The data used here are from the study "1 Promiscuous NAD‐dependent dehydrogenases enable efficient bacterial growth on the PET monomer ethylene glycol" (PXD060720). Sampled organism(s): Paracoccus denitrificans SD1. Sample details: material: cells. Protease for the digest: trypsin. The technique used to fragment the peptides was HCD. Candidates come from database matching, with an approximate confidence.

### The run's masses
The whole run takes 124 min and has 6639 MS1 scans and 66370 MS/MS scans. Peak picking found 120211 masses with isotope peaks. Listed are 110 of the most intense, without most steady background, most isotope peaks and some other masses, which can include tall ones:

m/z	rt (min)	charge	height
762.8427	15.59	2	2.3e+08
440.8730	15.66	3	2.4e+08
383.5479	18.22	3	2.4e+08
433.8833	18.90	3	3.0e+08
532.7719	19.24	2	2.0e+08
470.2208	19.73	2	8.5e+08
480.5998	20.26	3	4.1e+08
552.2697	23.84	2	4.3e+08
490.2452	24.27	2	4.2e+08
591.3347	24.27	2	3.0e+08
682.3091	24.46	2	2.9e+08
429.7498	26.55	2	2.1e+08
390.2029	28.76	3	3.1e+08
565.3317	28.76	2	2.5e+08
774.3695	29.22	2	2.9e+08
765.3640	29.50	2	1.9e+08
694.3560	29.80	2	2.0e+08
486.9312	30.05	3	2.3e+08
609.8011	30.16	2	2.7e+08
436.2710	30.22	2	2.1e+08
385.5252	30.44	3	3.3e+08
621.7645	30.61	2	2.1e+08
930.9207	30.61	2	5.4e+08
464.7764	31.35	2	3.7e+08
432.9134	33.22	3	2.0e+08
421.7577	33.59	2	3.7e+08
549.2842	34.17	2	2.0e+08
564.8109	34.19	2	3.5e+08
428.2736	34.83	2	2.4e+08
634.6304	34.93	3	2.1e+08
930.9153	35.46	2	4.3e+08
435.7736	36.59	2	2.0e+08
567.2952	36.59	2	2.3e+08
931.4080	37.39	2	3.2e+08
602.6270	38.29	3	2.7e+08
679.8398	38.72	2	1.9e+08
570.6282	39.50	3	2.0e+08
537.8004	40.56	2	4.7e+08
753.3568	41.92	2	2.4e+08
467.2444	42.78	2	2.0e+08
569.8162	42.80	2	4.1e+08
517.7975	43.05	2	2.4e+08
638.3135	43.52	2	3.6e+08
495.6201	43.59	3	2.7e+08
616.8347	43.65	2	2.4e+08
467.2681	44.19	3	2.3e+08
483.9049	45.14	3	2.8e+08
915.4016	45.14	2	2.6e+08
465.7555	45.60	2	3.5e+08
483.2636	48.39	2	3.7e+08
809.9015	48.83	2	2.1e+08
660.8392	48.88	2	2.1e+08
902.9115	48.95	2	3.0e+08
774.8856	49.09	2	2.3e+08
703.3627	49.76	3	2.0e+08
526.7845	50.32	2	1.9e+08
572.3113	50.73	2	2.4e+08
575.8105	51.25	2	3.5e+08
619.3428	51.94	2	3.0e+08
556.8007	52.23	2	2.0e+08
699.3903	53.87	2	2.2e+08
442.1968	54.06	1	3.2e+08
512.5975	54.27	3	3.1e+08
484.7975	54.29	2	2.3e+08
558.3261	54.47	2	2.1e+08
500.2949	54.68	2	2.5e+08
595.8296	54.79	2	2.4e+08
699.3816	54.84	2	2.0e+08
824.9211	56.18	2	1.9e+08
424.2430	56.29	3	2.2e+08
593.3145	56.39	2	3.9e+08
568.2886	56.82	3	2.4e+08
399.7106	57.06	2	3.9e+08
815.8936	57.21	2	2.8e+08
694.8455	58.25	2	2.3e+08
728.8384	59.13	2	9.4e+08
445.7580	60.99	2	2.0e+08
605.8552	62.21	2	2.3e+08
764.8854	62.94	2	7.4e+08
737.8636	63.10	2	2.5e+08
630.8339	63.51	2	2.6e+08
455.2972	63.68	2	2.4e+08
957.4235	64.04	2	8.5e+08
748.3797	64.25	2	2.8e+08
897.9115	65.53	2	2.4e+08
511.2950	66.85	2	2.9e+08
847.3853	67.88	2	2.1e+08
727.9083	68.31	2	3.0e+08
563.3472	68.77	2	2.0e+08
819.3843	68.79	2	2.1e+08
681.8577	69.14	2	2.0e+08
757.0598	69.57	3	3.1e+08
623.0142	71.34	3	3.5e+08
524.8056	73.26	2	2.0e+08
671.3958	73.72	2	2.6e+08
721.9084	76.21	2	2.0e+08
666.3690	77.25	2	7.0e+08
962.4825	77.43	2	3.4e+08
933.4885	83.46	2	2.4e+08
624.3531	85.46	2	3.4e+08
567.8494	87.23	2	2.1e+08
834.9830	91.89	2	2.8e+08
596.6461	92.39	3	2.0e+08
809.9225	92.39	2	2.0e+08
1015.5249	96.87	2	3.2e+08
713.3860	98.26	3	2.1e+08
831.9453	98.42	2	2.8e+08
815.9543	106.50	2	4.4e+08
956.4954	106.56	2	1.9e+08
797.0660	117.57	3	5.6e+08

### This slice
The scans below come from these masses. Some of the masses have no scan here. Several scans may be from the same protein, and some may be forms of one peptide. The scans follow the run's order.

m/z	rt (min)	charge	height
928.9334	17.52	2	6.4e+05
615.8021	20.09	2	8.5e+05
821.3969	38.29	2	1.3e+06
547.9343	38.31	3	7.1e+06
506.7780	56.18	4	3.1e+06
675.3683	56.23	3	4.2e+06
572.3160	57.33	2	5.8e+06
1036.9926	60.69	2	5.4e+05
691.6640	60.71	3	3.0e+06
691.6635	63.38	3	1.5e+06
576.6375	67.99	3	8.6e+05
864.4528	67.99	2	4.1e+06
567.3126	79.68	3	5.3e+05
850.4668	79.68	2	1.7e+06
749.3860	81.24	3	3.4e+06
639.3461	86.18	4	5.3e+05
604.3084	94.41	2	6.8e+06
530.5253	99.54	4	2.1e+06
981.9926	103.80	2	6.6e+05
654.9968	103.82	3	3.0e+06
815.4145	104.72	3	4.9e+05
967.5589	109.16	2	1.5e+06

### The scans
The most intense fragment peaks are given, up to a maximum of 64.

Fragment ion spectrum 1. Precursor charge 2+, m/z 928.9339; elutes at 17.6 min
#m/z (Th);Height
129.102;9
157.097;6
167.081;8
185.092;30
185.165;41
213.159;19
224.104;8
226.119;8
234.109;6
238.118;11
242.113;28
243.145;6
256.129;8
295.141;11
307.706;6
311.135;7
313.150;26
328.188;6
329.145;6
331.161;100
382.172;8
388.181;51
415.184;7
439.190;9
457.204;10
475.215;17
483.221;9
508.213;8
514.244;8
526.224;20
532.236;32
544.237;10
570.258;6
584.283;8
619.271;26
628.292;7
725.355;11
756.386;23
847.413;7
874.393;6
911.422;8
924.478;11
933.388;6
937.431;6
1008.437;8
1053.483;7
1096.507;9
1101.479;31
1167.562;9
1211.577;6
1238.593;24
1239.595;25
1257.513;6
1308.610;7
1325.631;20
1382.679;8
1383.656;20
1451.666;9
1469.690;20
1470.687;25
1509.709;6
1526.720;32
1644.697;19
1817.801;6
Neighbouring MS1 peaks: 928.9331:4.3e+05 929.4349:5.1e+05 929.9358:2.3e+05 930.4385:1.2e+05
Explained peaks: 234.109 (y3); 331.161 (y4); 388.181 (y5); 475.215 (y6); 532.236 (y7); 619.271 (y8); 933.388 (y12); 1101.479 (y14); 1644.697 (y19); 213.159 (b2); 328.188 (b3); 514.244 (b5); 628.292 (b6); 756.386 (b7); 924.478 (b9); 1167.562 (b12); 584.283 (b12 2+); 1238.593 (b13); 1325.631 (b14); 1469.690 (b16); 1526.720 (b17); 313.150 (y4-H2O); 457.204 (y6-H2O); 1211.577 (y15-H2O); 1308.610 (b14-NH3); 1451.666 (b16-H2O); 185.165 (a2); 157.097 (int(PS-CO)); 167.081 (int(PS-H2O)); 185.092 (int(PS)); 224.104 (int(SGP-H2O)); 226.119 (int(PAG)); 238.118 (int(PSA-H2O)); 242.113 (int(SGP)); 243.145 (int(NK)); 256.129 (int(PSA)); 329.145 (int(SGPS)); 483.221 (int(PAGDAA)); 1239.595 (b13 13C); 1470.687 (b16 13C)
Best match: LVDDANKPAGDAASGSGPSAG, secure, 99%
Protein: DNA-directed DNA polymerase (Pden_4556, A1BAS5)

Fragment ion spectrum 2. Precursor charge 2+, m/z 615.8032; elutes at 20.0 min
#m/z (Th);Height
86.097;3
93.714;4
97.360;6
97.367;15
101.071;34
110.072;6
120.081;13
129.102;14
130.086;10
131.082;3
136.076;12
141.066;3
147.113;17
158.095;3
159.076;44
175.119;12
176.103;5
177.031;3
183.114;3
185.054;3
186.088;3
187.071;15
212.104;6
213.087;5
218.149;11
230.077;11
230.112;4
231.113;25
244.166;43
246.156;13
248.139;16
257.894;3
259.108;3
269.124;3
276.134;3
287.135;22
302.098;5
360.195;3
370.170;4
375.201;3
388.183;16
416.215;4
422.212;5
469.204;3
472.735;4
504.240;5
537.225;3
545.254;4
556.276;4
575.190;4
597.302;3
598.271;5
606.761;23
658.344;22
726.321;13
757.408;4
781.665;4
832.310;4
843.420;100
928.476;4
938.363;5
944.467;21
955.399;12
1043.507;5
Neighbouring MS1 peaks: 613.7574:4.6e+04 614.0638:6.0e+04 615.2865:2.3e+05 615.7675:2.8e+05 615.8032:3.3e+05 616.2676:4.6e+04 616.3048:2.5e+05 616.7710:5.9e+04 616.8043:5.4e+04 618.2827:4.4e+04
Explained peaks: 175.119 (y1); 246.156 (y2); 375.201 (y3); 504.240 (y4); 843.420 (y7); 422.212 (y7 2+); 944.467 (y8); 472.735 (y8 2+); 159.076 (b2); 287.135 (b3); 388.183 (b4); 556.276 (y10-H2O 2+); 141.066 (b2-H2O); 269.124 (b3-H2O); 370.170 (b4-H2O); 131.082 (a2); 598.271 (int(PEIEE)); 86.097 (L/I immonium); 101.071 (Q immonium)
Best match: TGQTPEIEEAR, secure, 99%
Protein: DNA-directed DNA polymerase (Pden_4556, A1BAS5)
Likely interfering peptide: DADGNVIEGDPK/2 at m/z 615.28, with 147.113 (y1); 187.071 (b2); 244.166 (y2); 302.098 (b3); 416.215 (y4); 545.254 (y5); 658.344 (y6); 757.408 (y7); 928.476 (y9)

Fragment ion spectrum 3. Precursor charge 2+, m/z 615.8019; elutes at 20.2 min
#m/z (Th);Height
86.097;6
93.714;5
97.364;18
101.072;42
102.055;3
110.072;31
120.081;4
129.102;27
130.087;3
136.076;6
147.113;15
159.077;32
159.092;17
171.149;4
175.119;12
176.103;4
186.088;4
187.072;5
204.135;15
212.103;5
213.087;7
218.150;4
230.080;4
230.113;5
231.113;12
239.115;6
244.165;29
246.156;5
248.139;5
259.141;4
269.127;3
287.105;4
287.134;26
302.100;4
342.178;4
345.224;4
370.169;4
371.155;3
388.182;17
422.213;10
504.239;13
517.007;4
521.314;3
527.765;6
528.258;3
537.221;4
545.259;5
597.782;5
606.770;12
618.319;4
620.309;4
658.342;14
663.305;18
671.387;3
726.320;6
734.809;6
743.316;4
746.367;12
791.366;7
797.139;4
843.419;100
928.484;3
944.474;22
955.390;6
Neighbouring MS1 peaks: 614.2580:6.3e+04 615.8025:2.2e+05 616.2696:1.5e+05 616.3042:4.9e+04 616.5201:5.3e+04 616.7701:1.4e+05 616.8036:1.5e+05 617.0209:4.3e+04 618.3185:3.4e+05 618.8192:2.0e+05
Same precursor as scan 2 and at about the same time. Shared peaks include that scan's b3, b4, y1, y2, y4, y7, y7 2+ and y8.
Explained peaks: 175.119 (y1); 246.156 (y2); 504.239 (y4); 746.367 (y6); 843.419 (y7); 422.213 (y7 2+); 944.474 (y8); 159.077 (b2); 287.134 (b3); 388.182 (b4); 527.765 (y9-H2O 2+); 528.258 (y9-NH3 2+); 269.127 (b3-H2O); 370.169 (b4-H2O); 371.155 (b4-NH3); 259.141 (a3); 186.088 (int(GQ)); 212.103 (int(QT-H2O)); 230.113 (int(QT)); 86.097 (L/I immonium); 101.072 (Q immonium); 102.055 (E immonium)
Best match: TGQTPEIEEAR, secure, 99%
Protein: DNA-directed DNA polymerase (Pden_4556, A1BAS5)

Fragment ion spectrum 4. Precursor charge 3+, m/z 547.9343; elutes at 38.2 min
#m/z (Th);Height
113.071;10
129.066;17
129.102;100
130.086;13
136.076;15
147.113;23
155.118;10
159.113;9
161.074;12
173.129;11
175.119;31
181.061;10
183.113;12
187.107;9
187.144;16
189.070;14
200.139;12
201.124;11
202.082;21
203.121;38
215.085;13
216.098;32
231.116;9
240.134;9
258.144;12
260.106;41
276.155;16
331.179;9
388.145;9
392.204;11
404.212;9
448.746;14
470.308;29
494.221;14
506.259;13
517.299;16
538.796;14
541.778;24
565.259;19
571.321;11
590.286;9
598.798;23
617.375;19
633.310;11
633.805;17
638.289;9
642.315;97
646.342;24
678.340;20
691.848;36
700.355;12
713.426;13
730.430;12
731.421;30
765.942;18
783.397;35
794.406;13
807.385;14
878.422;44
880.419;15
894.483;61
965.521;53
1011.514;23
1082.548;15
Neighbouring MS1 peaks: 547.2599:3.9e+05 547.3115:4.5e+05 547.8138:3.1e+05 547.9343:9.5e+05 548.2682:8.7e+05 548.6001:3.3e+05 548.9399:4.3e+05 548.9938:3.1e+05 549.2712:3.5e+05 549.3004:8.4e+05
Explained peaks: 147.113 (y1); 276.155 (y2); 404.212 (y3); 517.299 (y4); 646.342 (y5); 783.397 (y6); 392.204 (y6 2+); 448.746 (y7 2+); 1011.514 (y8); 506.259 (y8 2+); 1082.548 (y9); 541.778 (y9 2+); 598.798 (y10 2+); 642.315 (y11 2+); 691.848 (y12 2+); 129.066 (b2); 260.106 (b3); 129.102 (y1-H2O); 130.086 (y1-NH3); 258.144 (y2-H2O); 590.286 (y10-NH3 2+); 633.310 (y11-H2O 2+); 633.805 (y11-NH3 2+); 388.145 (int(SNAD))
Best match: AGMVSNADLHELQEK, secure, 99%
Protein: Putative transcriptional regulator, IclR family (Pden_3231, A1B718)
Likely interfering peptide: SQAELAGMMR/2 at m/z 547.26, with 175.119 (y1); 216.098 (b2); 494.221 (y4); 565.259 (y5); 678.340 (y6); 807.385 (y7); 878.422 (y8)

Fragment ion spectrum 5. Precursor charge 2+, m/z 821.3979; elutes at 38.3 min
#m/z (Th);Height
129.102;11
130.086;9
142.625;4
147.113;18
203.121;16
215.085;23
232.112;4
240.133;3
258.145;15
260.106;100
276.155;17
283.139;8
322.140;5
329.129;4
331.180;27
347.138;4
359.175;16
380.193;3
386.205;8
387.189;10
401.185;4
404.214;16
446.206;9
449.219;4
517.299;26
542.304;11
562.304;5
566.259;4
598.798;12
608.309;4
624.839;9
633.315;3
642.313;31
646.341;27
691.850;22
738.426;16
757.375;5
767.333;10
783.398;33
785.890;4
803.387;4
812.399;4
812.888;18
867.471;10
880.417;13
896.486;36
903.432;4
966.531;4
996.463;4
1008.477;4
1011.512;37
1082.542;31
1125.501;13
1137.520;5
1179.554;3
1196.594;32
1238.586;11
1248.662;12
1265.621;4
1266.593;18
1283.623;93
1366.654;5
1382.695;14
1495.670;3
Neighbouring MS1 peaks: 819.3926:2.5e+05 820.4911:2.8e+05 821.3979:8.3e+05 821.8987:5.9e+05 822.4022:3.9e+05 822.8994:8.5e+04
The same neutral mass as scan 4, at another charge and at about the same time. Recurring here: scan 4's y4, y5, y6, y8, y9, y10 2+, y11 2+ and y12 2+.
Explained peaks: 147.113 (y1); 276.155 (y2); 404.214 (y3); 517.299 (y4); 646.341 (y5); 783.398 (y6); 896.486 (y7); 1011.512 (y8); 1082.542 (y9); 1196.594 (y10); 598.798 (y10 2+); 1283.623 (y11); 642.313 (y11 2+); 1382.695 (y12); 691.850 (y12 2+); 757.375 (y13 2+); 785.890 (y14 2+); 260.106 (b3); 359.175 (b4); 446.206 (b5); 996.463 (b10); 1125.501 (b11); 1238.586 (b12); 1366.654 (b13); 1495.670 (b14); 129.102 (y1-H2O); 130.086 (y1-NH3); 258.145 (y2-H2O); 386.205 (y3-H2O); 387.189 (y3-NH3); 1179.554 (y10-NH3); 1265.621 (y11-H2O); 1266.593 (y11-NH3); 633.315 (y11-H2O 2+); 232.112 (a3); 331.180 (a4); 812.399 (parent-H2O 2+); 812.888 (parent-NH3 2+); 380.193 (int(LHE))
Best match: AGMVSNADLHELQEK, secure, 99%
Protein: Putative transcriptional regulator, IclR family (Pden_3231, A1B718)

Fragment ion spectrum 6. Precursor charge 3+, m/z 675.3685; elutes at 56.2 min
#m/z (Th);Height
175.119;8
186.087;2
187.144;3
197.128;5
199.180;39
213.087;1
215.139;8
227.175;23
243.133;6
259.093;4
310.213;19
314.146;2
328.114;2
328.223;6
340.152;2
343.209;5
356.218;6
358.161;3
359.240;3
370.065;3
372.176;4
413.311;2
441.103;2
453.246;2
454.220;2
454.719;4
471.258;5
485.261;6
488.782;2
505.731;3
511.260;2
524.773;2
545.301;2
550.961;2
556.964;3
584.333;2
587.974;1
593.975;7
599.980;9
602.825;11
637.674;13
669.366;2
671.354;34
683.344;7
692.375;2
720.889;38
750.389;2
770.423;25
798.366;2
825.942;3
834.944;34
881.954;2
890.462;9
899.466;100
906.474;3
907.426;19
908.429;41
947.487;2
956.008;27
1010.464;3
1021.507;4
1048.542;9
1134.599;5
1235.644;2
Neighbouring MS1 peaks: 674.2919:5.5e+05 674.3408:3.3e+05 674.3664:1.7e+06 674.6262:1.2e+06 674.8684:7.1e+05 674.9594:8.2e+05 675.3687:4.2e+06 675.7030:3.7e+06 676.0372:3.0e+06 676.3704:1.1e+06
Explained peaks: 175.119 (y1); 359.240 (y3); 545.301 (y5); 692.375 (y6); 1048.542 (y10); 524.773 (y10 2+); 602.825 (y11 2+); 671.354 (y12 2+); 720.889 (y13 2+); 770.423 (y14 2+); 834.944 (y15 2+); 556.964 (y15 3+); 899.466 (y16 2+); 599.980 (y16 3+); 956.008 (y17 2+); 637.674 (y17 3+); 227.175 (b2); 356.218 (b3); 485.261 (b4); 584.333 (b5); 488.782 (b8 2+); 471.258 (y4-NH3); 825.942 (y15-H2O 2+); 890.462 (y16-H2O 2+); 947.487 (y17-NH3 2+); 199.180 (a2); 328.223 (a3); 669.366 (parent-H2O 3+); 215.139 (int(LE-CO)); 243.133 (int(LE)); 259.093 (int(EE)); 340.152 (int(EEV-H2O)); 358.161 (int(EEV)); 372.176 (int(LEE))
Best match: ILEEVVHRPGTTFGELAR, secure, 99%
Protein: Putative transcriptional regulator, IclR family (Pden_3231, A1B718)

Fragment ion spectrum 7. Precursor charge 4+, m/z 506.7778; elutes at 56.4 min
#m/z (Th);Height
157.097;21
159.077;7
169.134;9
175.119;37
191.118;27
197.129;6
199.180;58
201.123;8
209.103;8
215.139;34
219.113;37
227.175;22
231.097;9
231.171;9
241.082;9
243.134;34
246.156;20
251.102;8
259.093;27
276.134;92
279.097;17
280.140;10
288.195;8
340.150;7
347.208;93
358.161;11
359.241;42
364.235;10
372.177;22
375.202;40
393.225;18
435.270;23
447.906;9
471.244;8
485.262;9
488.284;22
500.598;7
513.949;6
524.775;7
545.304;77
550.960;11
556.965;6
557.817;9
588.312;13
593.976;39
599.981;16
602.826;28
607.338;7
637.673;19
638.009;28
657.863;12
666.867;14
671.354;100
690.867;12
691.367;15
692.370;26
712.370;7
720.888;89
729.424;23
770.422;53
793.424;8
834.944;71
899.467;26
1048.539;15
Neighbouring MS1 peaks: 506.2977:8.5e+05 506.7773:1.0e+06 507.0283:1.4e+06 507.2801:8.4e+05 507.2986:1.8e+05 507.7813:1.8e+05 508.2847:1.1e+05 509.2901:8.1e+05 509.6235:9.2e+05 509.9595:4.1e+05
Same neutral mass as scan 6, in a different charge state and at about the same time. The peaks in common include that scan's y12 2+, y13 2+, y14 2+, y15 2+, y15 3+, y16 2+, y16 3+ and y17 3+.
Explained peaks: 175.119 (y1); 246.156 (y2); 359.241 (y3); 488.284 (y4); 545.304 (y5); 692.370 (y6); 793.424 (y7); 1048.539 (y10); 524.775 (y10 2+); 602.826 (y11 2+); 671.354 (y12 2+); 447.906 (y12 3+); 720.888 (y13 2+); 770.422 (y14 2+); 513.949 (y14 3+); 834.944 (y15 2+); 556.965 (y15 3+); 899.467 (y16 2+); 599.981 (y16 3+); 637.673 (y17 3+); 227.175 (b2); 485.262 (b4); 666.867 (b12 2+); 712.370 (y13-NH3 2+); 607.338 (b11-H2O 2+); 657.863 (b12-H2O 2+); 199.180 (a2); 159.077 (int(GT)); 215.139 (int(LE-CO)); 231.097 (int(EE-CO)); 241.082 (int(EE-H2O)); 243.134 (int(LE)); 259.093 (int(EE)); 340.150 (int(EEV-H2O)); 358.161 (int(EEV)); 372.177 (int(LEE)); 471.244 (int(LEEV)); 638.009 (y17 3+ 13C)
Best match: ILEEVVHRPGTTFGELAR, secure, 99%
Protein: Putative transcriptional regulator, IclR family (Pden_3231, A1B718)

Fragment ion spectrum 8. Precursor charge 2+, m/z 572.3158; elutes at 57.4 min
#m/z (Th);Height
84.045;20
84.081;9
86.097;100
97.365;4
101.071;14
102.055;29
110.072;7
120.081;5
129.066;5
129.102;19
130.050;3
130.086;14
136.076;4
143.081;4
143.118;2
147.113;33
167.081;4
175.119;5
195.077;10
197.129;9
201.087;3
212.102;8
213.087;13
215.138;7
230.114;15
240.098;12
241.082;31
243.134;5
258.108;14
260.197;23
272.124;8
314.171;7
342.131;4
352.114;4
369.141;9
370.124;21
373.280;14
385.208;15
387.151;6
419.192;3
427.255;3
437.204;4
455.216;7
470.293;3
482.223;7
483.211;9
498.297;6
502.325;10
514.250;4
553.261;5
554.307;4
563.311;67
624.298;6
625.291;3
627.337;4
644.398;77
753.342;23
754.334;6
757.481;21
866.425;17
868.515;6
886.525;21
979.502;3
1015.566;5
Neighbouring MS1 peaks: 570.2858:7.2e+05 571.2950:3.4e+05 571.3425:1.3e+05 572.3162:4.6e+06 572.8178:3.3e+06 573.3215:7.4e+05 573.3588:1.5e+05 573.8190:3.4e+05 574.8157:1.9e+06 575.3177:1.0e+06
Explained peaks: 147.113 (y1); 260.197 (y2); 373.280 (y3); 502.325 (y4); 644.398 (y6); 757.481 (y7); 886.525 (y8); 1015.566 (y9); 258.108 (b2); 387.151 (b3); 129.102 (y1-H2O); 130.086 (y1-NH3); 868.515 (y8-H2O); 240.098 (b2-H2O); 241.082 (b2-NH3); 369.141 (b3-H2O); 370.124 (b3-NH3); 482.223 (b4-H2O); 483.211 (b4-NH3); 553.261 (b5-H2O); 624.298 (b6-H2O); 753.342 (b7-H2O); 866.425 (b8-H2O); 979.502 (b9-H2O); 101.071 (a1); 230.114 (a2); 563.311 (parent-H2O 2+); 143.081 (int(AA)); 201.087 (int(AE)); 215.138 (int(EI-CO)); 243.134 (int(EI)); 272.124 (int(AAE)); 314.171 (int(EIA)); 385.208 (int(EIAA)); 427.255 (int(AELL)); 84.045 (E-H2O immonium); 84.081 (K-NH3 immonium); 86.097 (L/I immonium); 102.055 (E immonium)
Best match: QEEIAAELLK, secure, 99%
Protein: Putative transcriptional regulator, IclR family (Pden_3231, A1B718)

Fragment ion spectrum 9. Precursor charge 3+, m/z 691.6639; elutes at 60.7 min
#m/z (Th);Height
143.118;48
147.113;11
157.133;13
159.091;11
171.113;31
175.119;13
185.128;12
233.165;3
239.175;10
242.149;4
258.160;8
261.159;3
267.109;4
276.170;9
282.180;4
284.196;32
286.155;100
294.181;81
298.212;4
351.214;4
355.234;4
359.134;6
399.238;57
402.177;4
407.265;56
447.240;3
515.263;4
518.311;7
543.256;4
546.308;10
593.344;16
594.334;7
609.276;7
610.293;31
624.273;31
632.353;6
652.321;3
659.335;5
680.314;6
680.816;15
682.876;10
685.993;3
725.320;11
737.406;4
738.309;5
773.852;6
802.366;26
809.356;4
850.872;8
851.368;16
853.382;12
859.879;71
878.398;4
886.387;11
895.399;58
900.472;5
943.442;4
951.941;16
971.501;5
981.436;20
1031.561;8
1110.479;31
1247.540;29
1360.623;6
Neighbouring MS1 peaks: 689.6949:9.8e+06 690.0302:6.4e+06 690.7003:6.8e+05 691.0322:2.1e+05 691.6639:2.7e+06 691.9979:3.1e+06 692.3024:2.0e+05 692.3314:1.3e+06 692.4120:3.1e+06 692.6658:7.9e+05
Explained peaks: 175.119 (y1); 610.293 (y5); 725.320 (y6); 853.382 (y7); 981.436 (y8); 1110.479 (y9); 1247.540 (y10); 624.273 (y10 2+); 1360.623 (y11); 680.816 (y11 2+); 773.852 (y12 2+); 802.366 (y13 2+); 859.879 (y14 2+); 895.399 (y15 2+); 951.941 (y16 2+); 171.113 (b2); 284.196 (b3); 355.234 (b4); 850.872 (y14-H2O 2+); 851.368 (y14-NH3 2+); 886.387 (y15-H2O 2+); 143.118 (a2); 685.993 (parent-NH3 3+); 157.133 (int(LA-CO)); 185.128 (int(LA)); 267.109 (int(HE)); 298.212 (int(LLA)); 359.134 (int(N[+0.9840]GW)); 159.091 (W immonium)
Best match: GLLAN[+0.9840]GWLHEQQDGSQYR, secure, 99%
Protein: Putative transcriptional regulator, IclR family (Pden_3231, A1B718)

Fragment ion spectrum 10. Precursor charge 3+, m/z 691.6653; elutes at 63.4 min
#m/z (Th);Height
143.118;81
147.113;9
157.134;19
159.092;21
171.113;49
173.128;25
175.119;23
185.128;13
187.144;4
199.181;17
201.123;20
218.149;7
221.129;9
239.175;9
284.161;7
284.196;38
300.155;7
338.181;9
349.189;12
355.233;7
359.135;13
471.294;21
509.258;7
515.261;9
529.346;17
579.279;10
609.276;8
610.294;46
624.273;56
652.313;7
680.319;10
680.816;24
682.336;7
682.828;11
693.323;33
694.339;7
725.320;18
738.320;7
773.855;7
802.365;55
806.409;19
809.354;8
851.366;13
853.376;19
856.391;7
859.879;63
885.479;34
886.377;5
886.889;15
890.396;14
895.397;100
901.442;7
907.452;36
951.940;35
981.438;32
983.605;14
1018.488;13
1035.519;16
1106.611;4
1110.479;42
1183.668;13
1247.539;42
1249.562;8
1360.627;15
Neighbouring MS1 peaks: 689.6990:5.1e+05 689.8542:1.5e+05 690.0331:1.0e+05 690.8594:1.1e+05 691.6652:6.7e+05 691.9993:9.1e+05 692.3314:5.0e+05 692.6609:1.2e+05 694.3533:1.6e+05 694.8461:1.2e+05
The same precursor as scan 9, but 3 min later. Recurring here: that scan's y10 2+, y11, y11 2+, y12 2+, y13 2+, y14 2+, y15 2+ and y16 2+.
Explained peaks: 175.119 (y1); 338.181 (y2); 610.294 (y5); 725.320 (y6); 853.376 (y7); 981.438 (y8); 1110.479 (y9); 1247.539 (y10); 624.273 (y10 2+); 1360.627 (y11); 680.816 (y11 2+); 773.855 (y12 2+); 802.365 (y13 2+); 859.879 (y14 2+); 895.397 (y15 2+); 951.940 (y16 2+); 171.113 (b2); 284.196 (b3); 355.233 (b4); 851.366 (y14-NH3 2+); 886.889 (y15-NH3 2+); 143.118 (a2); 157.134 (int(LA-CO)); 185.128 (int(LA)); 300.155 (int(LAN[+0.9840])); 359.135 (int(N[+0.9840]GW)); 159.092 (W immonium)
Best match: GLLAN[+0.9840]GWLHEQQDGSQYR, secure, 99%
Protein: Putative transcriptional regulator, IclR family (Pden_3231, A1B718)

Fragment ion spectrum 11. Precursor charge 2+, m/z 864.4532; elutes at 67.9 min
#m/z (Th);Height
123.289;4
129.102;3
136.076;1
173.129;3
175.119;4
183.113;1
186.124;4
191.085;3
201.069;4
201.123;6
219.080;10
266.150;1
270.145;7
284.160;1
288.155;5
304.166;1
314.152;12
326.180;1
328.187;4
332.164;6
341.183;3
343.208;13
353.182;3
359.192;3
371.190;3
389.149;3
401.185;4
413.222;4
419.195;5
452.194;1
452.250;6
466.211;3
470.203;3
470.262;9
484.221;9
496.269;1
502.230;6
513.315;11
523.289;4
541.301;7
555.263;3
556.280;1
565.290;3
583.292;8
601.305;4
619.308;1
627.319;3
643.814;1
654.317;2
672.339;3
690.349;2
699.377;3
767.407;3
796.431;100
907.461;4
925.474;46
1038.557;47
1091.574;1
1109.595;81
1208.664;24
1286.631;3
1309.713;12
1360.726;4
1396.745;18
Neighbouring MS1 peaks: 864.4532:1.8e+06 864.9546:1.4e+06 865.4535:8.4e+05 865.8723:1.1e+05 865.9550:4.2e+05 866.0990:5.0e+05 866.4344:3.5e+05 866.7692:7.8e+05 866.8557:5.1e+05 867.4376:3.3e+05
Explained peaks: 175.119 (y1); 343.208 (y3); 513.315 (y5); 699.377 (y7); 796.431 (y8); 925.474 (y9); 1038.557 (y10); 1109.595 (y11); 1208.664 (y12); 1309.713 (y13); 1396.745 (y14); 219.080 (b2); 332.164 (b3); 419.195 (b4); 619.308 (b6); 690.349 (b7); 326.180 (y3-NH3); 907.461 (y9-H2O); 201.069 (b2-H2O); 314.152 (b3-H2O); 401.185 (b4-H2O); 502.230 (b5-H2O); 601.305 (b6-H2O); 672.339 (b7-H2O); 191.085 (a2); 304.166 (a3); 173.129 (int(SI-CO)); 183.113 (int(SI-H2O)); 201.123 (int(SI)); 270.145 (int(SIS-H2O)); 288.155 (int(SIS)); 359.192 (int(STVA))
Best match: MSISTVALEPGEGLPAR, secure, 99%
Protein: CreA family protein (Pden_0817, A1B085)

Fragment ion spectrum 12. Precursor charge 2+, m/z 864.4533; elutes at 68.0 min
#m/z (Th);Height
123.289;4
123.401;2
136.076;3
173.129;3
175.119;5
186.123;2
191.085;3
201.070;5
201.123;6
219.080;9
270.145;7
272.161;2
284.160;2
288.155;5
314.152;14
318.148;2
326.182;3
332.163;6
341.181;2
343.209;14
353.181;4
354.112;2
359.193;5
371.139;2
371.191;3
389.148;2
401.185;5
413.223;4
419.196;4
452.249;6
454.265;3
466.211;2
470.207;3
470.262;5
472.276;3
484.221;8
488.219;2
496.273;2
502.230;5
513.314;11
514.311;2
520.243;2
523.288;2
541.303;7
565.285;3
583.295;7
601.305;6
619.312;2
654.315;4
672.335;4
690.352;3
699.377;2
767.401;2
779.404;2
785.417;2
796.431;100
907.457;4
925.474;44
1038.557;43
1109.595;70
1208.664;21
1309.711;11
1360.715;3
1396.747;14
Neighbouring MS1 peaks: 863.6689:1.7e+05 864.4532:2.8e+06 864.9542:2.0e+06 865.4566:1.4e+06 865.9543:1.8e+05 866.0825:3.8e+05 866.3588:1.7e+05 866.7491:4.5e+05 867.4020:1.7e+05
The same precursor as scan 11 and at about the same time. The peaks in common include that scan's y7, y8, y9, y10, y11, y12, y13 and y14.
Explained peaks: 175.119 (y1); 343.209 (y3); 513.314 (y5); 699.377 (y7); 796.431 (y8); 925.474 (y9); 1038.557 (y10); 1109.595 (y11); 1208.664 (y12); 1309.711 (y13); 1396.747 (y14); 219.080 (b2); 332.163 (b3); 419.196 (b4); 520.243 (b5); 619.312 (b6); 690.352 (b7); 326.182 (y3-NH3); 779.404 (y8-NH3); 907.457 (y9-H2O); 201.070 (b2-H2O); 314.152 (b3-H2O); 401.185 (b4-H2O); 502.230 (b5-H2O); 601.305 (b6-H2O); 672.335 (b7-H2O); 785.417 (b8-H2O); 191.085 (a2); 173.129 (int(SI-CO)); 201.123 (int(SI)); 270.145 (int(SIS-H2O)); 272.161 (int(TVA)); 288.155 (int(SIS)); 359.193 (int(STVA))
Best match: MSISTVALEPGEGLPAR, secure, 99%
Protein: CreA family protein (Pden_0817, A1B085)

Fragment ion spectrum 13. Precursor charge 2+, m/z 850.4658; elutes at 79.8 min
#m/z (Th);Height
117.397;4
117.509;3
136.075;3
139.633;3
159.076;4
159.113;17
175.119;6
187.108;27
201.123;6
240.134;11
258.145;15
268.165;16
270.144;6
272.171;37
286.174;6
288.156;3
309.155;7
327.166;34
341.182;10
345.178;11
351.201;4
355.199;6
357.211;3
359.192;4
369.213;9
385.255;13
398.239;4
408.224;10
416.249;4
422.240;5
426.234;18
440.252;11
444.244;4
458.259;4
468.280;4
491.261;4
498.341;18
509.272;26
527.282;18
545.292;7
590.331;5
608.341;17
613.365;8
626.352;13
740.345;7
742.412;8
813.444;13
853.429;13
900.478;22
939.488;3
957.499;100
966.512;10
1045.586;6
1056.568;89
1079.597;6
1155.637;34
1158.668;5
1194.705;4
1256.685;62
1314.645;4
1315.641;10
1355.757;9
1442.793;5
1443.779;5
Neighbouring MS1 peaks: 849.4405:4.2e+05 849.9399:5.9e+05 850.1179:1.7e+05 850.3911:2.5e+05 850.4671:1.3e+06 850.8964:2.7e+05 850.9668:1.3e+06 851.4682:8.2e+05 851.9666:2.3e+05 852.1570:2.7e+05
Explained peaks: 175.119 (y1); 272.171 (y2); 385.255 (y3); 498.341 (y4); 613.365 (y5); 742.412 (y6); 813.444 (y7); 900.478 (y8); 957.499 (y9); 1056.568 (y10); 1155.637 (y11); 1256.685 (y12); 1355.757 (y13); 1442.793 (y14); 187.108 (b2); 258.145 (b3); 345.178 (b4); 444.244 (b5); 545.292 (b6); 939.488 (y9-H2O); 240.134 (b3-H2O); 327.166 (b4-H2O); 426.234 (b5-H2O); 527.282 (b6-H2O); 626.352 (b7-H2O); 159.113 (a2); 416.249 (a5); 159.076 (int(AS)); 201.123 (int(VT)); 270.144 (int(SVT-H2O)); 288.156 (int(SVT)); 357.211 (int(VASV)); 359.192 (int(ASVT))
Best match: SVASVTVVGSAEDLLPR, secure, 99%
Protein: Putative transcriptional regulator, IclR family (Pden_3231, A1B718)

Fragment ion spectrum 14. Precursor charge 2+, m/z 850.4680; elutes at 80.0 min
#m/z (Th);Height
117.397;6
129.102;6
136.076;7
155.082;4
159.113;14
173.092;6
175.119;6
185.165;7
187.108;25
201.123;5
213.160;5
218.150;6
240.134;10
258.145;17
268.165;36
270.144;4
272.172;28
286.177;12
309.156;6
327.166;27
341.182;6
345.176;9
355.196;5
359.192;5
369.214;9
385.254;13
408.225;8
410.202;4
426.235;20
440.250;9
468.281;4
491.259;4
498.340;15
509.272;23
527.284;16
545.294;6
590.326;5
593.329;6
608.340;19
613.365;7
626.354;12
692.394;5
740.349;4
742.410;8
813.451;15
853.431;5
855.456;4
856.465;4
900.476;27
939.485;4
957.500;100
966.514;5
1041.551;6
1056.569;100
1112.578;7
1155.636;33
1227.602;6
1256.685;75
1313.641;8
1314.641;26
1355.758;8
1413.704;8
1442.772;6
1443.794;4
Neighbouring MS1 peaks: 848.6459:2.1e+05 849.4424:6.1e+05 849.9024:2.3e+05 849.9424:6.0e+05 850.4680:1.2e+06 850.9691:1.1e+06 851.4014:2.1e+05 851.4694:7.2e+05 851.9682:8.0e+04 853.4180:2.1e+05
Same precursor as scan 13 and at about the same time. Recurring here: that scan's y6, y7, y8, y9, y10, y11, y12 and y13.
Explained peaks: 175.119 (y1); 272.172 (y2); 385.254 (y3); 498.340 (y4); 613.365 (y5); 742.410 (y6); 813.451 (y7); 900.476 (y8); 957.500 (y9); 1056.569 (y10); 1155.636 (y11); 1256.685 (y12); 1355.758 (y13); 187.108 (b2); 258.145 (b3); 345.176 (b4); 545.294 (b6); 939.485 (y9-H2O); 240.134 (b3-H2O); 327.166 (b4-H2O); 426.235 (b5-H2O); 527.284 (b6-H2O); 626.354 (b7-H2O); 159.113 (a2); 201.123 (int(VT)); 359.192 (int(ASVT))
Best match: SVASVTVVGSAEDLLPR, secure, 99%
Protein: Putative transcriptional regulator, IclR family (Pden_3231, A1B718)
Likely interfering peptide: ATLVSDANAYVFEVAK/2 at m/z 849.44, with 173.092 (b2); 218.150 (y2); 286.177 (b3); 593.329 (y5); 692.394 (y6); 855.456 (y7); 1313.641 (y12)

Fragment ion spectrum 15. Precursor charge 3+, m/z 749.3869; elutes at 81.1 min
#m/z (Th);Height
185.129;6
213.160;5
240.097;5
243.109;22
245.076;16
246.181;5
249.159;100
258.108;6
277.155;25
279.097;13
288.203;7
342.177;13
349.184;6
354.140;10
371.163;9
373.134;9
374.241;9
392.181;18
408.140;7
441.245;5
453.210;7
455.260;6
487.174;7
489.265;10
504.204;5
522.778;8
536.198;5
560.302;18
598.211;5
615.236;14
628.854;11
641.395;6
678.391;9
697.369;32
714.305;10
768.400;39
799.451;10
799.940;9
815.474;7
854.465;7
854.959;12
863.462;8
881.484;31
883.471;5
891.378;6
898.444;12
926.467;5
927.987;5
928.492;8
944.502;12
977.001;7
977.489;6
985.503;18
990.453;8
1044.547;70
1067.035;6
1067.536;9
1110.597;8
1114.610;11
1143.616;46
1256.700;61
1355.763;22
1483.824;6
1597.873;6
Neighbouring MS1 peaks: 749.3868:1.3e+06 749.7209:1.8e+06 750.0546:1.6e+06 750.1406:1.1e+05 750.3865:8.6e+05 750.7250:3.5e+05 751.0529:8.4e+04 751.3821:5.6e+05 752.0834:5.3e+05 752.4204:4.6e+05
Explained peaks: 246.181 (y2); 374.241 (y3); 489.265 (y4); 560.302 (y5); 697.369 (y6); 349.184 (y6 2+); 768.400 (y7); 881.484 (y8); 441.245 (y8 2+); 1044.547 (y9); 522.778 (y9 2+); 1143.616 (y10); 1256.700 (y11); 628.854 (y11 2+); 1355.763 (y12); 678.391 (y12 2+); 1483.824 (y13); 1597.873 (y14); 863.462 (y15 2+); 927.987 (y16 2+); 985.503 (y17 2+); 1067.035 (y18 2+); 277.155 (b2); 392.181 (b3); 891.378 (b7); 990.453 (b8); 854.465 (y15-H2O 2+); 854.959 (y15-NH3 2+); 249.159 (a2); 185.129 (int(LA)); 213.160 (int(VL)); 240.097 (int(EQ-H2O)); 243.109 (int(QN)); 245.076 (int(DE)); 258.108 (int(EQ)); 279.097 (int(YD)); 342.177 (int(NQV)); 373.134 (int(DEQ)); 408.140 (int(YDE)); 455.260 (int(NQVL)); 536.198 (int(YDEQ)); 928.492 (y16 2+ 13C); 1067.536 (y18 2+ 13C)
Best match: IYDEQNQVLVYLAHADQVK, secure, 99%
Protein: CreA family protein (Pden_0817, A1B085)

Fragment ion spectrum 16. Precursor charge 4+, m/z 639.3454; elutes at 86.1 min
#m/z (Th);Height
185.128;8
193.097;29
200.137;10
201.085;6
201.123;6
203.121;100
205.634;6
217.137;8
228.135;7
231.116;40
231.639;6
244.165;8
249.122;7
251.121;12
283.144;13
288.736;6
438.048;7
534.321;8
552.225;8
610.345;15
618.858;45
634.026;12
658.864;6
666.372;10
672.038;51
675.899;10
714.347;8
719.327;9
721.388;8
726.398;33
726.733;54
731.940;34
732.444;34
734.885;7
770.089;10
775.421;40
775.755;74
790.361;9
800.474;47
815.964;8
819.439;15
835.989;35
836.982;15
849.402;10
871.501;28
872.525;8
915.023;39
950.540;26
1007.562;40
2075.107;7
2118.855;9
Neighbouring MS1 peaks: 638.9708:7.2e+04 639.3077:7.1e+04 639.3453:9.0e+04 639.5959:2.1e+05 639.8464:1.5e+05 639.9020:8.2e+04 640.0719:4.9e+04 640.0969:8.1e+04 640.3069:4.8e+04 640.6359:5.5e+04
Explained peaks: 618.858 (y11 2+); 731.940 (y13 2+); 800.474 (y14 2+); 835.989 (y15 2+); 871.501 (y16 2+); 915.023 (y17 2+); 610.345 (y17 3+); 950.540 (y18 2+); 634.026 (y18 3+); 1007.562 (y19 2+); 672.038 (y19 3+); 726.398 (y20 3+); 775.421 (y21 3+); 231.116 (b2); 203.121 (a2); 185.128 (int(IA)); 726.733 (y20 3+ 13C); 732.444 (y13 2+ 13C); 775.755 (y21 3+ 13C)
Best match: VMFYNASAAHLLPGIALDRPIER, probable, 90%
Protein: DNA-directed DNA polymerase (Pden_4556, A1BAS5)

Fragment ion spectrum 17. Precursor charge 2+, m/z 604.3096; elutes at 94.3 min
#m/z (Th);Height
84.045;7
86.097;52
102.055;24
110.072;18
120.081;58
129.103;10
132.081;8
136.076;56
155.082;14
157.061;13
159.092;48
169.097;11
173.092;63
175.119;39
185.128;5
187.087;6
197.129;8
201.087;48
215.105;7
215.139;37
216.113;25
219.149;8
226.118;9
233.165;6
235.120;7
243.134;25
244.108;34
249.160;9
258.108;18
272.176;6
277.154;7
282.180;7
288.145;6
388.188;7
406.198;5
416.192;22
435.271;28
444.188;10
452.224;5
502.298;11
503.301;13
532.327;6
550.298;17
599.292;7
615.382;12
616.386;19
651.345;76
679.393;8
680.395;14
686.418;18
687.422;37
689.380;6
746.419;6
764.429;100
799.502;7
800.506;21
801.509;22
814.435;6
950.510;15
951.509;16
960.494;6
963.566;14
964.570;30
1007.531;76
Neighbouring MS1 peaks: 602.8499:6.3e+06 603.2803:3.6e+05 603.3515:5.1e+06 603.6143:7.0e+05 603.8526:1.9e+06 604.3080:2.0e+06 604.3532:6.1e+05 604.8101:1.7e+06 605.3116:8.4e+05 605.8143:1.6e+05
Explained peaks: 175.119 (y1); 435.271 (y3); 550.298 (y4); 651.345 (y5); 764.429 (y6); 950.510 (y7); 1007.531 (y8); 201.087 (b2); 258.108 (b3); 444.188 (b4); 746.419 (y6-H2O); 173.092 (a2); 416.192 (a4); 197.129 (int(LT-H2O)); 215.139 (int(LT)); 216.113 (int(GW-CO)); 244.108 (int(GW)); 84.045 (E-H2O immonium); 86.097 (L/I immonium); 102.055 (E immonium); 120.081 (F immonium); 159.092 (W immonium); 951.509 (y7 13C)
Best match: AEGWLTDFLR, secure, 99%
Protein: Putative transcriptional regulator, IclR family (Pden_3231, A1B718)
Likely interfering peptide: ELYLALLVDR/2 at m/z 602.85, with 243.134 (b2); 406.198 (b3); 502.298 (y4); 615.382 (y5); 686.418 (y6); 799.502 (y7)

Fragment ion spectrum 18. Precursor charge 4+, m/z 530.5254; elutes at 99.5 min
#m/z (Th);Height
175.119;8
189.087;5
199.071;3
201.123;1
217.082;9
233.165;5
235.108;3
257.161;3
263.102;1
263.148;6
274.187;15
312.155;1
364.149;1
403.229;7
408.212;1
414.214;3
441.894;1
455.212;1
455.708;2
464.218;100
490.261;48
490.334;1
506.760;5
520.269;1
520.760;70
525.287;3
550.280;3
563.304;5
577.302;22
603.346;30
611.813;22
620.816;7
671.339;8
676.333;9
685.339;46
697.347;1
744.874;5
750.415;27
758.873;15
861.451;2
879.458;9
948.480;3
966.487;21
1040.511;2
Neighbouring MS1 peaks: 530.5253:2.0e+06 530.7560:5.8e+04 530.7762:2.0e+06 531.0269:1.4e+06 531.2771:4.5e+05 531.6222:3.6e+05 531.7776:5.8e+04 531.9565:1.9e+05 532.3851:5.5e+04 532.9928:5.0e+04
Explained peaks: 175.119 (y1); 274.187 (y2); 403.229 (y3); 490.261 (y4); 603.346 (y5); 750.415 (y6); 879.458 (y7); 966.487 (y8); 525.287 (b4); 263.148 (b4 2+); 464.218 (b8 2+); 1040.511 (b9); 520.760 (b9 2+); 577.302 (b10 2+); 620.816 (b11 2+); 414.214 (b11 3+); 685.339 (b12 2+); 758.873 (b13 2+); 257.161 (y2-NH3); 861.451 (y7-H2O); 948.480 (y8-H2O); 455.212 (b8-H2O 2+); 455.708 (b8-NH3 2+); 611.813 (b11-H2O 2+); 676.333 (b12-H2O 2+); 189.087 (int(ES-CO)); 199.071 (int(ES-H2O)); 201.123 (int(IS)); 217.082 (int(ES)); 364.149 (int(SEF))
Best match: RRPDAESDLISEFLSEVR, secure, 99%
Protein: Putative transcriptional regulator, IclR family (Pden_3231, A1B718)

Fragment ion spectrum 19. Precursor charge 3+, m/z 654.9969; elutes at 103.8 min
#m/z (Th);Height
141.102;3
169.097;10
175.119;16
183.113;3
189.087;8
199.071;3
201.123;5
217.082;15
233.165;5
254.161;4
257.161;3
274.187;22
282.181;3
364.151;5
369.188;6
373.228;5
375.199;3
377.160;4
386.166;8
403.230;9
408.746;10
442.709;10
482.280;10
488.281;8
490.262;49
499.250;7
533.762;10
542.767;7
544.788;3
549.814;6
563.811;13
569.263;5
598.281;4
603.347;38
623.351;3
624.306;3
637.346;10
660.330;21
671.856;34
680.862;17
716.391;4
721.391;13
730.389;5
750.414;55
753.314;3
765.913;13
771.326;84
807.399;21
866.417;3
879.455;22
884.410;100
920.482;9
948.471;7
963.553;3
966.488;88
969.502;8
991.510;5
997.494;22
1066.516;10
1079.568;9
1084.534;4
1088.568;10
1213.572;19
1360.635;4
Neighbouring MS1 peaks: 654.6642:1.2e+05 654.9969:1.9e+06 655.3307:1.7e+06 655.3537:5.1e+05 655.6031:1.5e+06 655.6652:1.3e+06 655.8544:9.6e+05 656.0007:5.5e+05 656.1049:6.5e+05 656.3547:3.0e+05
Relative to scan 18, this peptide measures about 156.10 Da lighter. Shared peaks include that scan's y1, y2, y3, y4, y5, y6, y7 and y8. Moved by the same mass, divided by the ion's charge: scan 18's b4 to 369.188 (b3 here), b8 2+ to 386.166 (b7 2+ here), b9 to 884.410 (b8 here), b9 2+ to 442.709 (b8 2+ here), b10 2+ to 499.250 (b9 2+ here).
Explained peaks: 175.119 (y1); 274.187 (y2); 403.230 (y3); 490.262 (y4); 603.347 (y5); 750.414 (y6); 879.455 (y7); 966.488 (y8); 1079.568 (y9); 254.161 (b2); 369.188 (b3); 569.263 (b5); 771.326 (b7); 386.166 (b7 2+); 884.410 (b8); 442.709 (b8 2+); 997.494 (b9); 499.250 (b9 2+); 1084.534 (b10); 542.767 (b10 2+); 1213.572 (b11); 1360.635 (b12); 257.161 (y2-NH3); 948.471 (y8-H2O); 753.314 (b7-H2O); 377.160 (b7-H2O 2+); 1066.516 (b10-H2O); 533.762 (b10-H2O 2+); 598.281 (b11-H2O 2+); 969.502 (a9); 183.113 (int(IS-H2O)); 189.087 (int(ES-CO)); 199.071 (int(ES-H2O)); 201.123 (int(IS)); 217.082 (int(ES)); 364.151 (int(SEF))
Best match: RPDAESDLISEFLSEVR, secure, 99%
Protein: Putative transcriptional regulator, IclR family (Pden_3231, A1B718)

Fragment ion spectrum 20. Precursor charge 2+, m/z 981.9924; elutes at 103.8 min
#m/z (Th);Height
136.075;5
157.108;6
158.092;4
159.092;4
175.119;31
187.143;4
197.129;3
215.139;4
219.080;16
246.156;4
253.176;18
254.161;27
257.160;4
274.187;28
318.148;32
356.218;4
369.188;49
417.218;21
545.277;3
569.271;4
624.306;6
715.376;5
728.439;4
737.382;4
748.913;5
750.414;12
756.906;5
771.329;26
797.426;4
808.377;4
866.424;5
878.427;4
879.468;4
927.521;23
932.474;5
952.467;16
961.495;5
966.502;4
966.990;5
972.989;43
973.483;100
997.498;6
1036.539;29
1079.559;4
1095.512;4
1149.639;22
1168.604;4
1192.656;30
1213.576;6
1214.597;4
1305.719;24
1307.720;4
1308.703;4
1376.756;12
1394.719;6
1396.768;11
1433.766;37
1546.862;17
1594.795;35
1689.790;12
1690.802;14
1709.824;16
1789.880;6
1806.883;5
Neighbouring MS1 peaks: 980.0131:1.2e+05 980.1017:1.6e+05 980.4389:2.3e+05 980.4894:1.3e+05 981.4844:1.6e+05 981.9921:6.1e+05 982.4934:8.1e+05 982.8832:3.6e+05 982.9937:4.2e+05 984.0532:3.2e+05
Same neutral mass as scan 19, at another charge and at about the same time. Recurring here: scan 19's b9, b11, y1, y2, y6, y7, y8 and y9.
Explained peaks: 175.119 (y1); 274.187 (y2); 750.414 (y6); 879.468 (y7); 966.502 (y8); 1079.559 (y9); 1192.656 (y10); 1394.719 (y12); 1594.795 (y14); 1709.824 (y15); 1806.883 (y16); 254.161 (b2); 369.188 (b3); 569.271 (b5); 771.329 (b7); 997.498 (b9); 1213.576 (b11); 1689.790 (b15); 157.108 (y1-H2O); 158.092 (y1-NH3); 257.160 (y2-NH3); 972.989 (parent-H2O 2+); 973.483 (parent-NH3 2+); 1690.802 (b15 13C)
Best match: RPDAESDLISEFLSEVR, secure, 99%
Protein: Putative transcriptional regulator, IclR family (Pden_3231, A1B718)

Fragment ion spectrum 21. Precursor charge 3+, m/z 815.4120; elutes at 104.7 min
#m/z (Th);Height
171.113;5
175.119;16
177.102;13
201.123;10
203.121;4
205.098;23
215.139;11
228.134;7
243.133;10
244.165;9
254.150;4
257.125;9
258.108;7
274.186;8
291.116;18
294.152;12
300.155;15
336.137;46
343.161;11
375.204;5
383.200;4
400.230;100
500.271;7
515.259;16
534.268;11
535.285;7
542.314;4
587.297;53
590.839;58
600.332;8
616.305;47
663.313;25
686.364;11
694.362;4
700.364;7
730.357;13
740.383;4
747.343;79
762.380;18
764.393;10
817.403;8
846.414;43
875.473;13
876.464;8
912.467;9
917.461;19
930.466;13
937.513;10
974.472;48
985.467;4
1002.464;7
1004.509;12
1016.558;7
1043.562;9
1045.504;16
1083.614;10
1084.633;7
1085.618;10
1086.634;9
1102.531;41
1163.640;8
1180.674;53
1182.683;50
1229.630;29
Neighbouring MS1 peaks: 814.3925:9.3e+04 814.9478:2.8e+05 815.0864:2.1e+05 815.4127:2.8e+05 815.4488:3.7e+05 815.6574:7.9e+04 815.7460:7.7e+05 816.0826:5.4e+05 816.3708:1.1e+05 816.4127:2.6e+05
Explained peaks: 175.119 (y1); 400.230 (y4); 515.259 (y5); 616.305 (y6); 747.343 (y7); 846.414 (y8); 917.461 (y9); 974.472 (y10); 1045.504 (y11); 1102.531 (y12); 730.357 (b6); 817.403 (b7); 930.466 (b8); 1043.562 (b9); 1229.630 (b11); 700.364 (b13 2+); 764.393 (b15 2+); 383.200 (y4-NH3); 912.467 (b8-H2O); 171.113 (int(IG)); 201.123 (int(SI)); 215.139 (int(TL)); 228.134 (int(GAV)); 243.133 (int(LE)); 257.125 (int(GAGA)); 300.155 (int(LAD))
Best match: EKETLESILADIGAGAVMTDPAGR, secure, 99%
Protein: DNA-directed DNA polymerase (Pden_4556, A1BAS5)

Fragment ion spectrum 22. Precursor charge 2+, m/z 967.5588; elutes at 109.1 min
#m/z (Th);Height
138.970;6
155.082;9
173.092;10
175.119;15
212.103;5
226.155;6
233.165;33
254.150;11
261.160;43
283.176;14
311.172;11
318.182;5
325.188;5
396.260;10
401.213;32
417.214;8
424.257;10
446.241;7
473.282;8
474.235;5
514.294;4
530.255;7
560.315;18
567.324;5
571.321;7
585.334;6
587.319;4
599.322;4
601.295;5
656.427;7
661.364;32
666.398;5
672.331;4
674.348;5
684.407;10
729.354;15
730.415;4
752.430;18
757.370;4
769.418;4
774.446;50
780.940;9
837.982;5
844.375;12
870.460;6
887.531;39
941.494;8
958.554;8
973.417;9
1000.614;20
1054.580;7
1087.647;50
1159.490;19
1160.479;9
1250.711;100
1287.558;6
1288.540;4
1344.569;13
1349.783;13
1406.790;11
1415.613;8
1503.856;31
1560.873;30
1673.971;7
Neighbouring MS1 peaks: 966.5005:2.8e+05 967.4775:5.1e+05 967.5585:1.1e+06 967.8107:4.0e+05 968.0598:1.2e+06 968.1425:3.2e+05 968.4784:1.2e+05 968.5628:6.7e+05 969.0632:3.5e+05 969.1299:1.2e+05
Explained peaks: 175.119 (y1); 473.282 (y4); 560.315 (y5); 661.364 (y6); 774.446 (y7); 887.531 (y8); 1000.614 (y9); 1087.647 (y10); 1250.711 (y11); 1349.783 (y12); 1406.790 (y13); 1503.856 (y14); 752.430 (y14 2+); 1560.873 (y15); 780.940 (y15 2+); 1673.971 (y16); 261.160 (b2); 585.334 (b6); 684.407 (b7); 567.324 (b6-H2O); 666.398 (b7-H2O); 233.165 (a2); 958.554 (parent-H2O 2+); 155.082 (int(GP)); 212.103 (int(GPG)); 254.150 (int(PGV)); 311.172 (int(GPGV)); 318.182 (int(FLG)); 325.188 (int(LGPG)); 417.214 (int(PGVY))
Best match: LFLGPGVYSLILTSGQIR, secure, 99%
Protein: Putative transcriptional regulator, IclR family (Pden_3231, A1B718)

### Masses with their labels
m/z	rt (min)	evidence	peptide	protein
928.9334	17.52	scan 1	LVDDANKPAGDAASGSGPSAG	DNA-directed DNA polymerase (A1BAS5)
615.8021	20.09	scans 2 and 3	TGQTPEIEEAR	DNA-directed DNA polymerase (A1BAS5)
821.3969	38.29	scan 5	AGMVSNADLHELQEK	Putative transcriptional regulator, IclR family (A1B718)
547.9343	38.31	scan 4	AGMVSNADLHELQEK	Putative transcriptional regulator, IclR family (A1B718)
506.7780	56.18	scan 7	ILEEVVHRPGTTFGELAR	Putative transcriptional regulator, IclR family (A1B718)
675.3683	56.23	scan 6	ILEEVVHRPGTTFGELAR	Putative transcriptional regulator, IclR family (A1B718)
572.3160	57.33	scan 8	QEEIAAELLK	Putative transcriptional regulator, IclR family (A1B718)
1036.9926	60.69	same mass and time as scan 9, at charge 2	GLLAN[+0.9840]GWLHEQQDGSQYR	Putative transcriptional regulator, IclR family (A1B718)
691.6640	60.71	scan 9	GLLAN[+0.9840]GWLHEQQDGSQYR	Putative transcriptional regulator, IclR family (A1B718)
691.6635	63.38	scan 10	GLLAN[+0.9840]GWLHEQQDGSQYR	Putative transcriptional regulator, IclR family (A1B718)
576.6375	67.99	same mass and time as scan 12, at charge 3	MSISTVALEPGEGLPAR	CreA family protein (A1B085)
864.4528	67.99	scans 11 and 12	MSISTVALEPGEGLPAR	CreA family protein (A1B085)
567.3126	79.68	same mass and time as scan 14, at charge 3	SVASVTVVGSAEDLLPR	Putative transcriptional regulator, IclR family (A1B718)
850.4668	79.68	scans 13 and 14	SVASVTVVGSAEDLLPR	Putative transcriptional regulator, IclR family (A1B718)
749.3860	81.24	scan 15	IYDEQNQVLVYLAHADQVK	CreA family protein (A1B085)
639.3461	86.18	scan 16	VMFYNASAAHLLPGIALDRPIER	DNA-directed DNA polymerase (A1BAS5)
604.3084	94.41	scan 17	AEGWLTDFLR	Putative transcriptional regulator, IclR family (A1B718)
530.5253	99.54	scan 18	RRPDAESDLISEFLSEVR	Putative transcriptional regulator, IclR family (A1B718)
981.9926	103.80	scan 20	RPDAESDLISEFLSEVR	Putative transcriptional regulator, IclR family (A1B718)
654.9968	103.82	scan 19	RPDAESDLISEFLSEVR	Putative transcriptional regulator, IclR family (A1B718)
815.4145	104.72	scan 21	EKETLESILADIGAGAVMTDPAGR	DNA-directed DNA polymerase (A1BAS5)
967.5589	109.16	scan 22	LFLGPGVYSLILTSGQIR	Putative transcriptional regulator, IclR family (A1B718)

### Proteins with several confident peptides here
- Scans 1, 2, 3, 16 and 21: 4 peptides of DNA-directed DNA polymerase (Pden_4556, A1BAS5). These scans cover residues 90-100, 137-183 and 639-659 of its 659 residues.
- Scans 4, 5, 6, 7, 8, 9, 10, 13, 14, 17, 18, 19, 20 and 22: 9 peptides of Putative transcriptional regulator, IclR family (Pden_3231, A1B718). These scans cover residues 49-66, 81-131, 184-211 and 242-268 of its 284 residues.
- Scans 11, 12 and 15: 2 peptides of CreA family protein (Pden_0817, A1B085). These scans cover residues 113-131 and 137-153 of its 153 residues.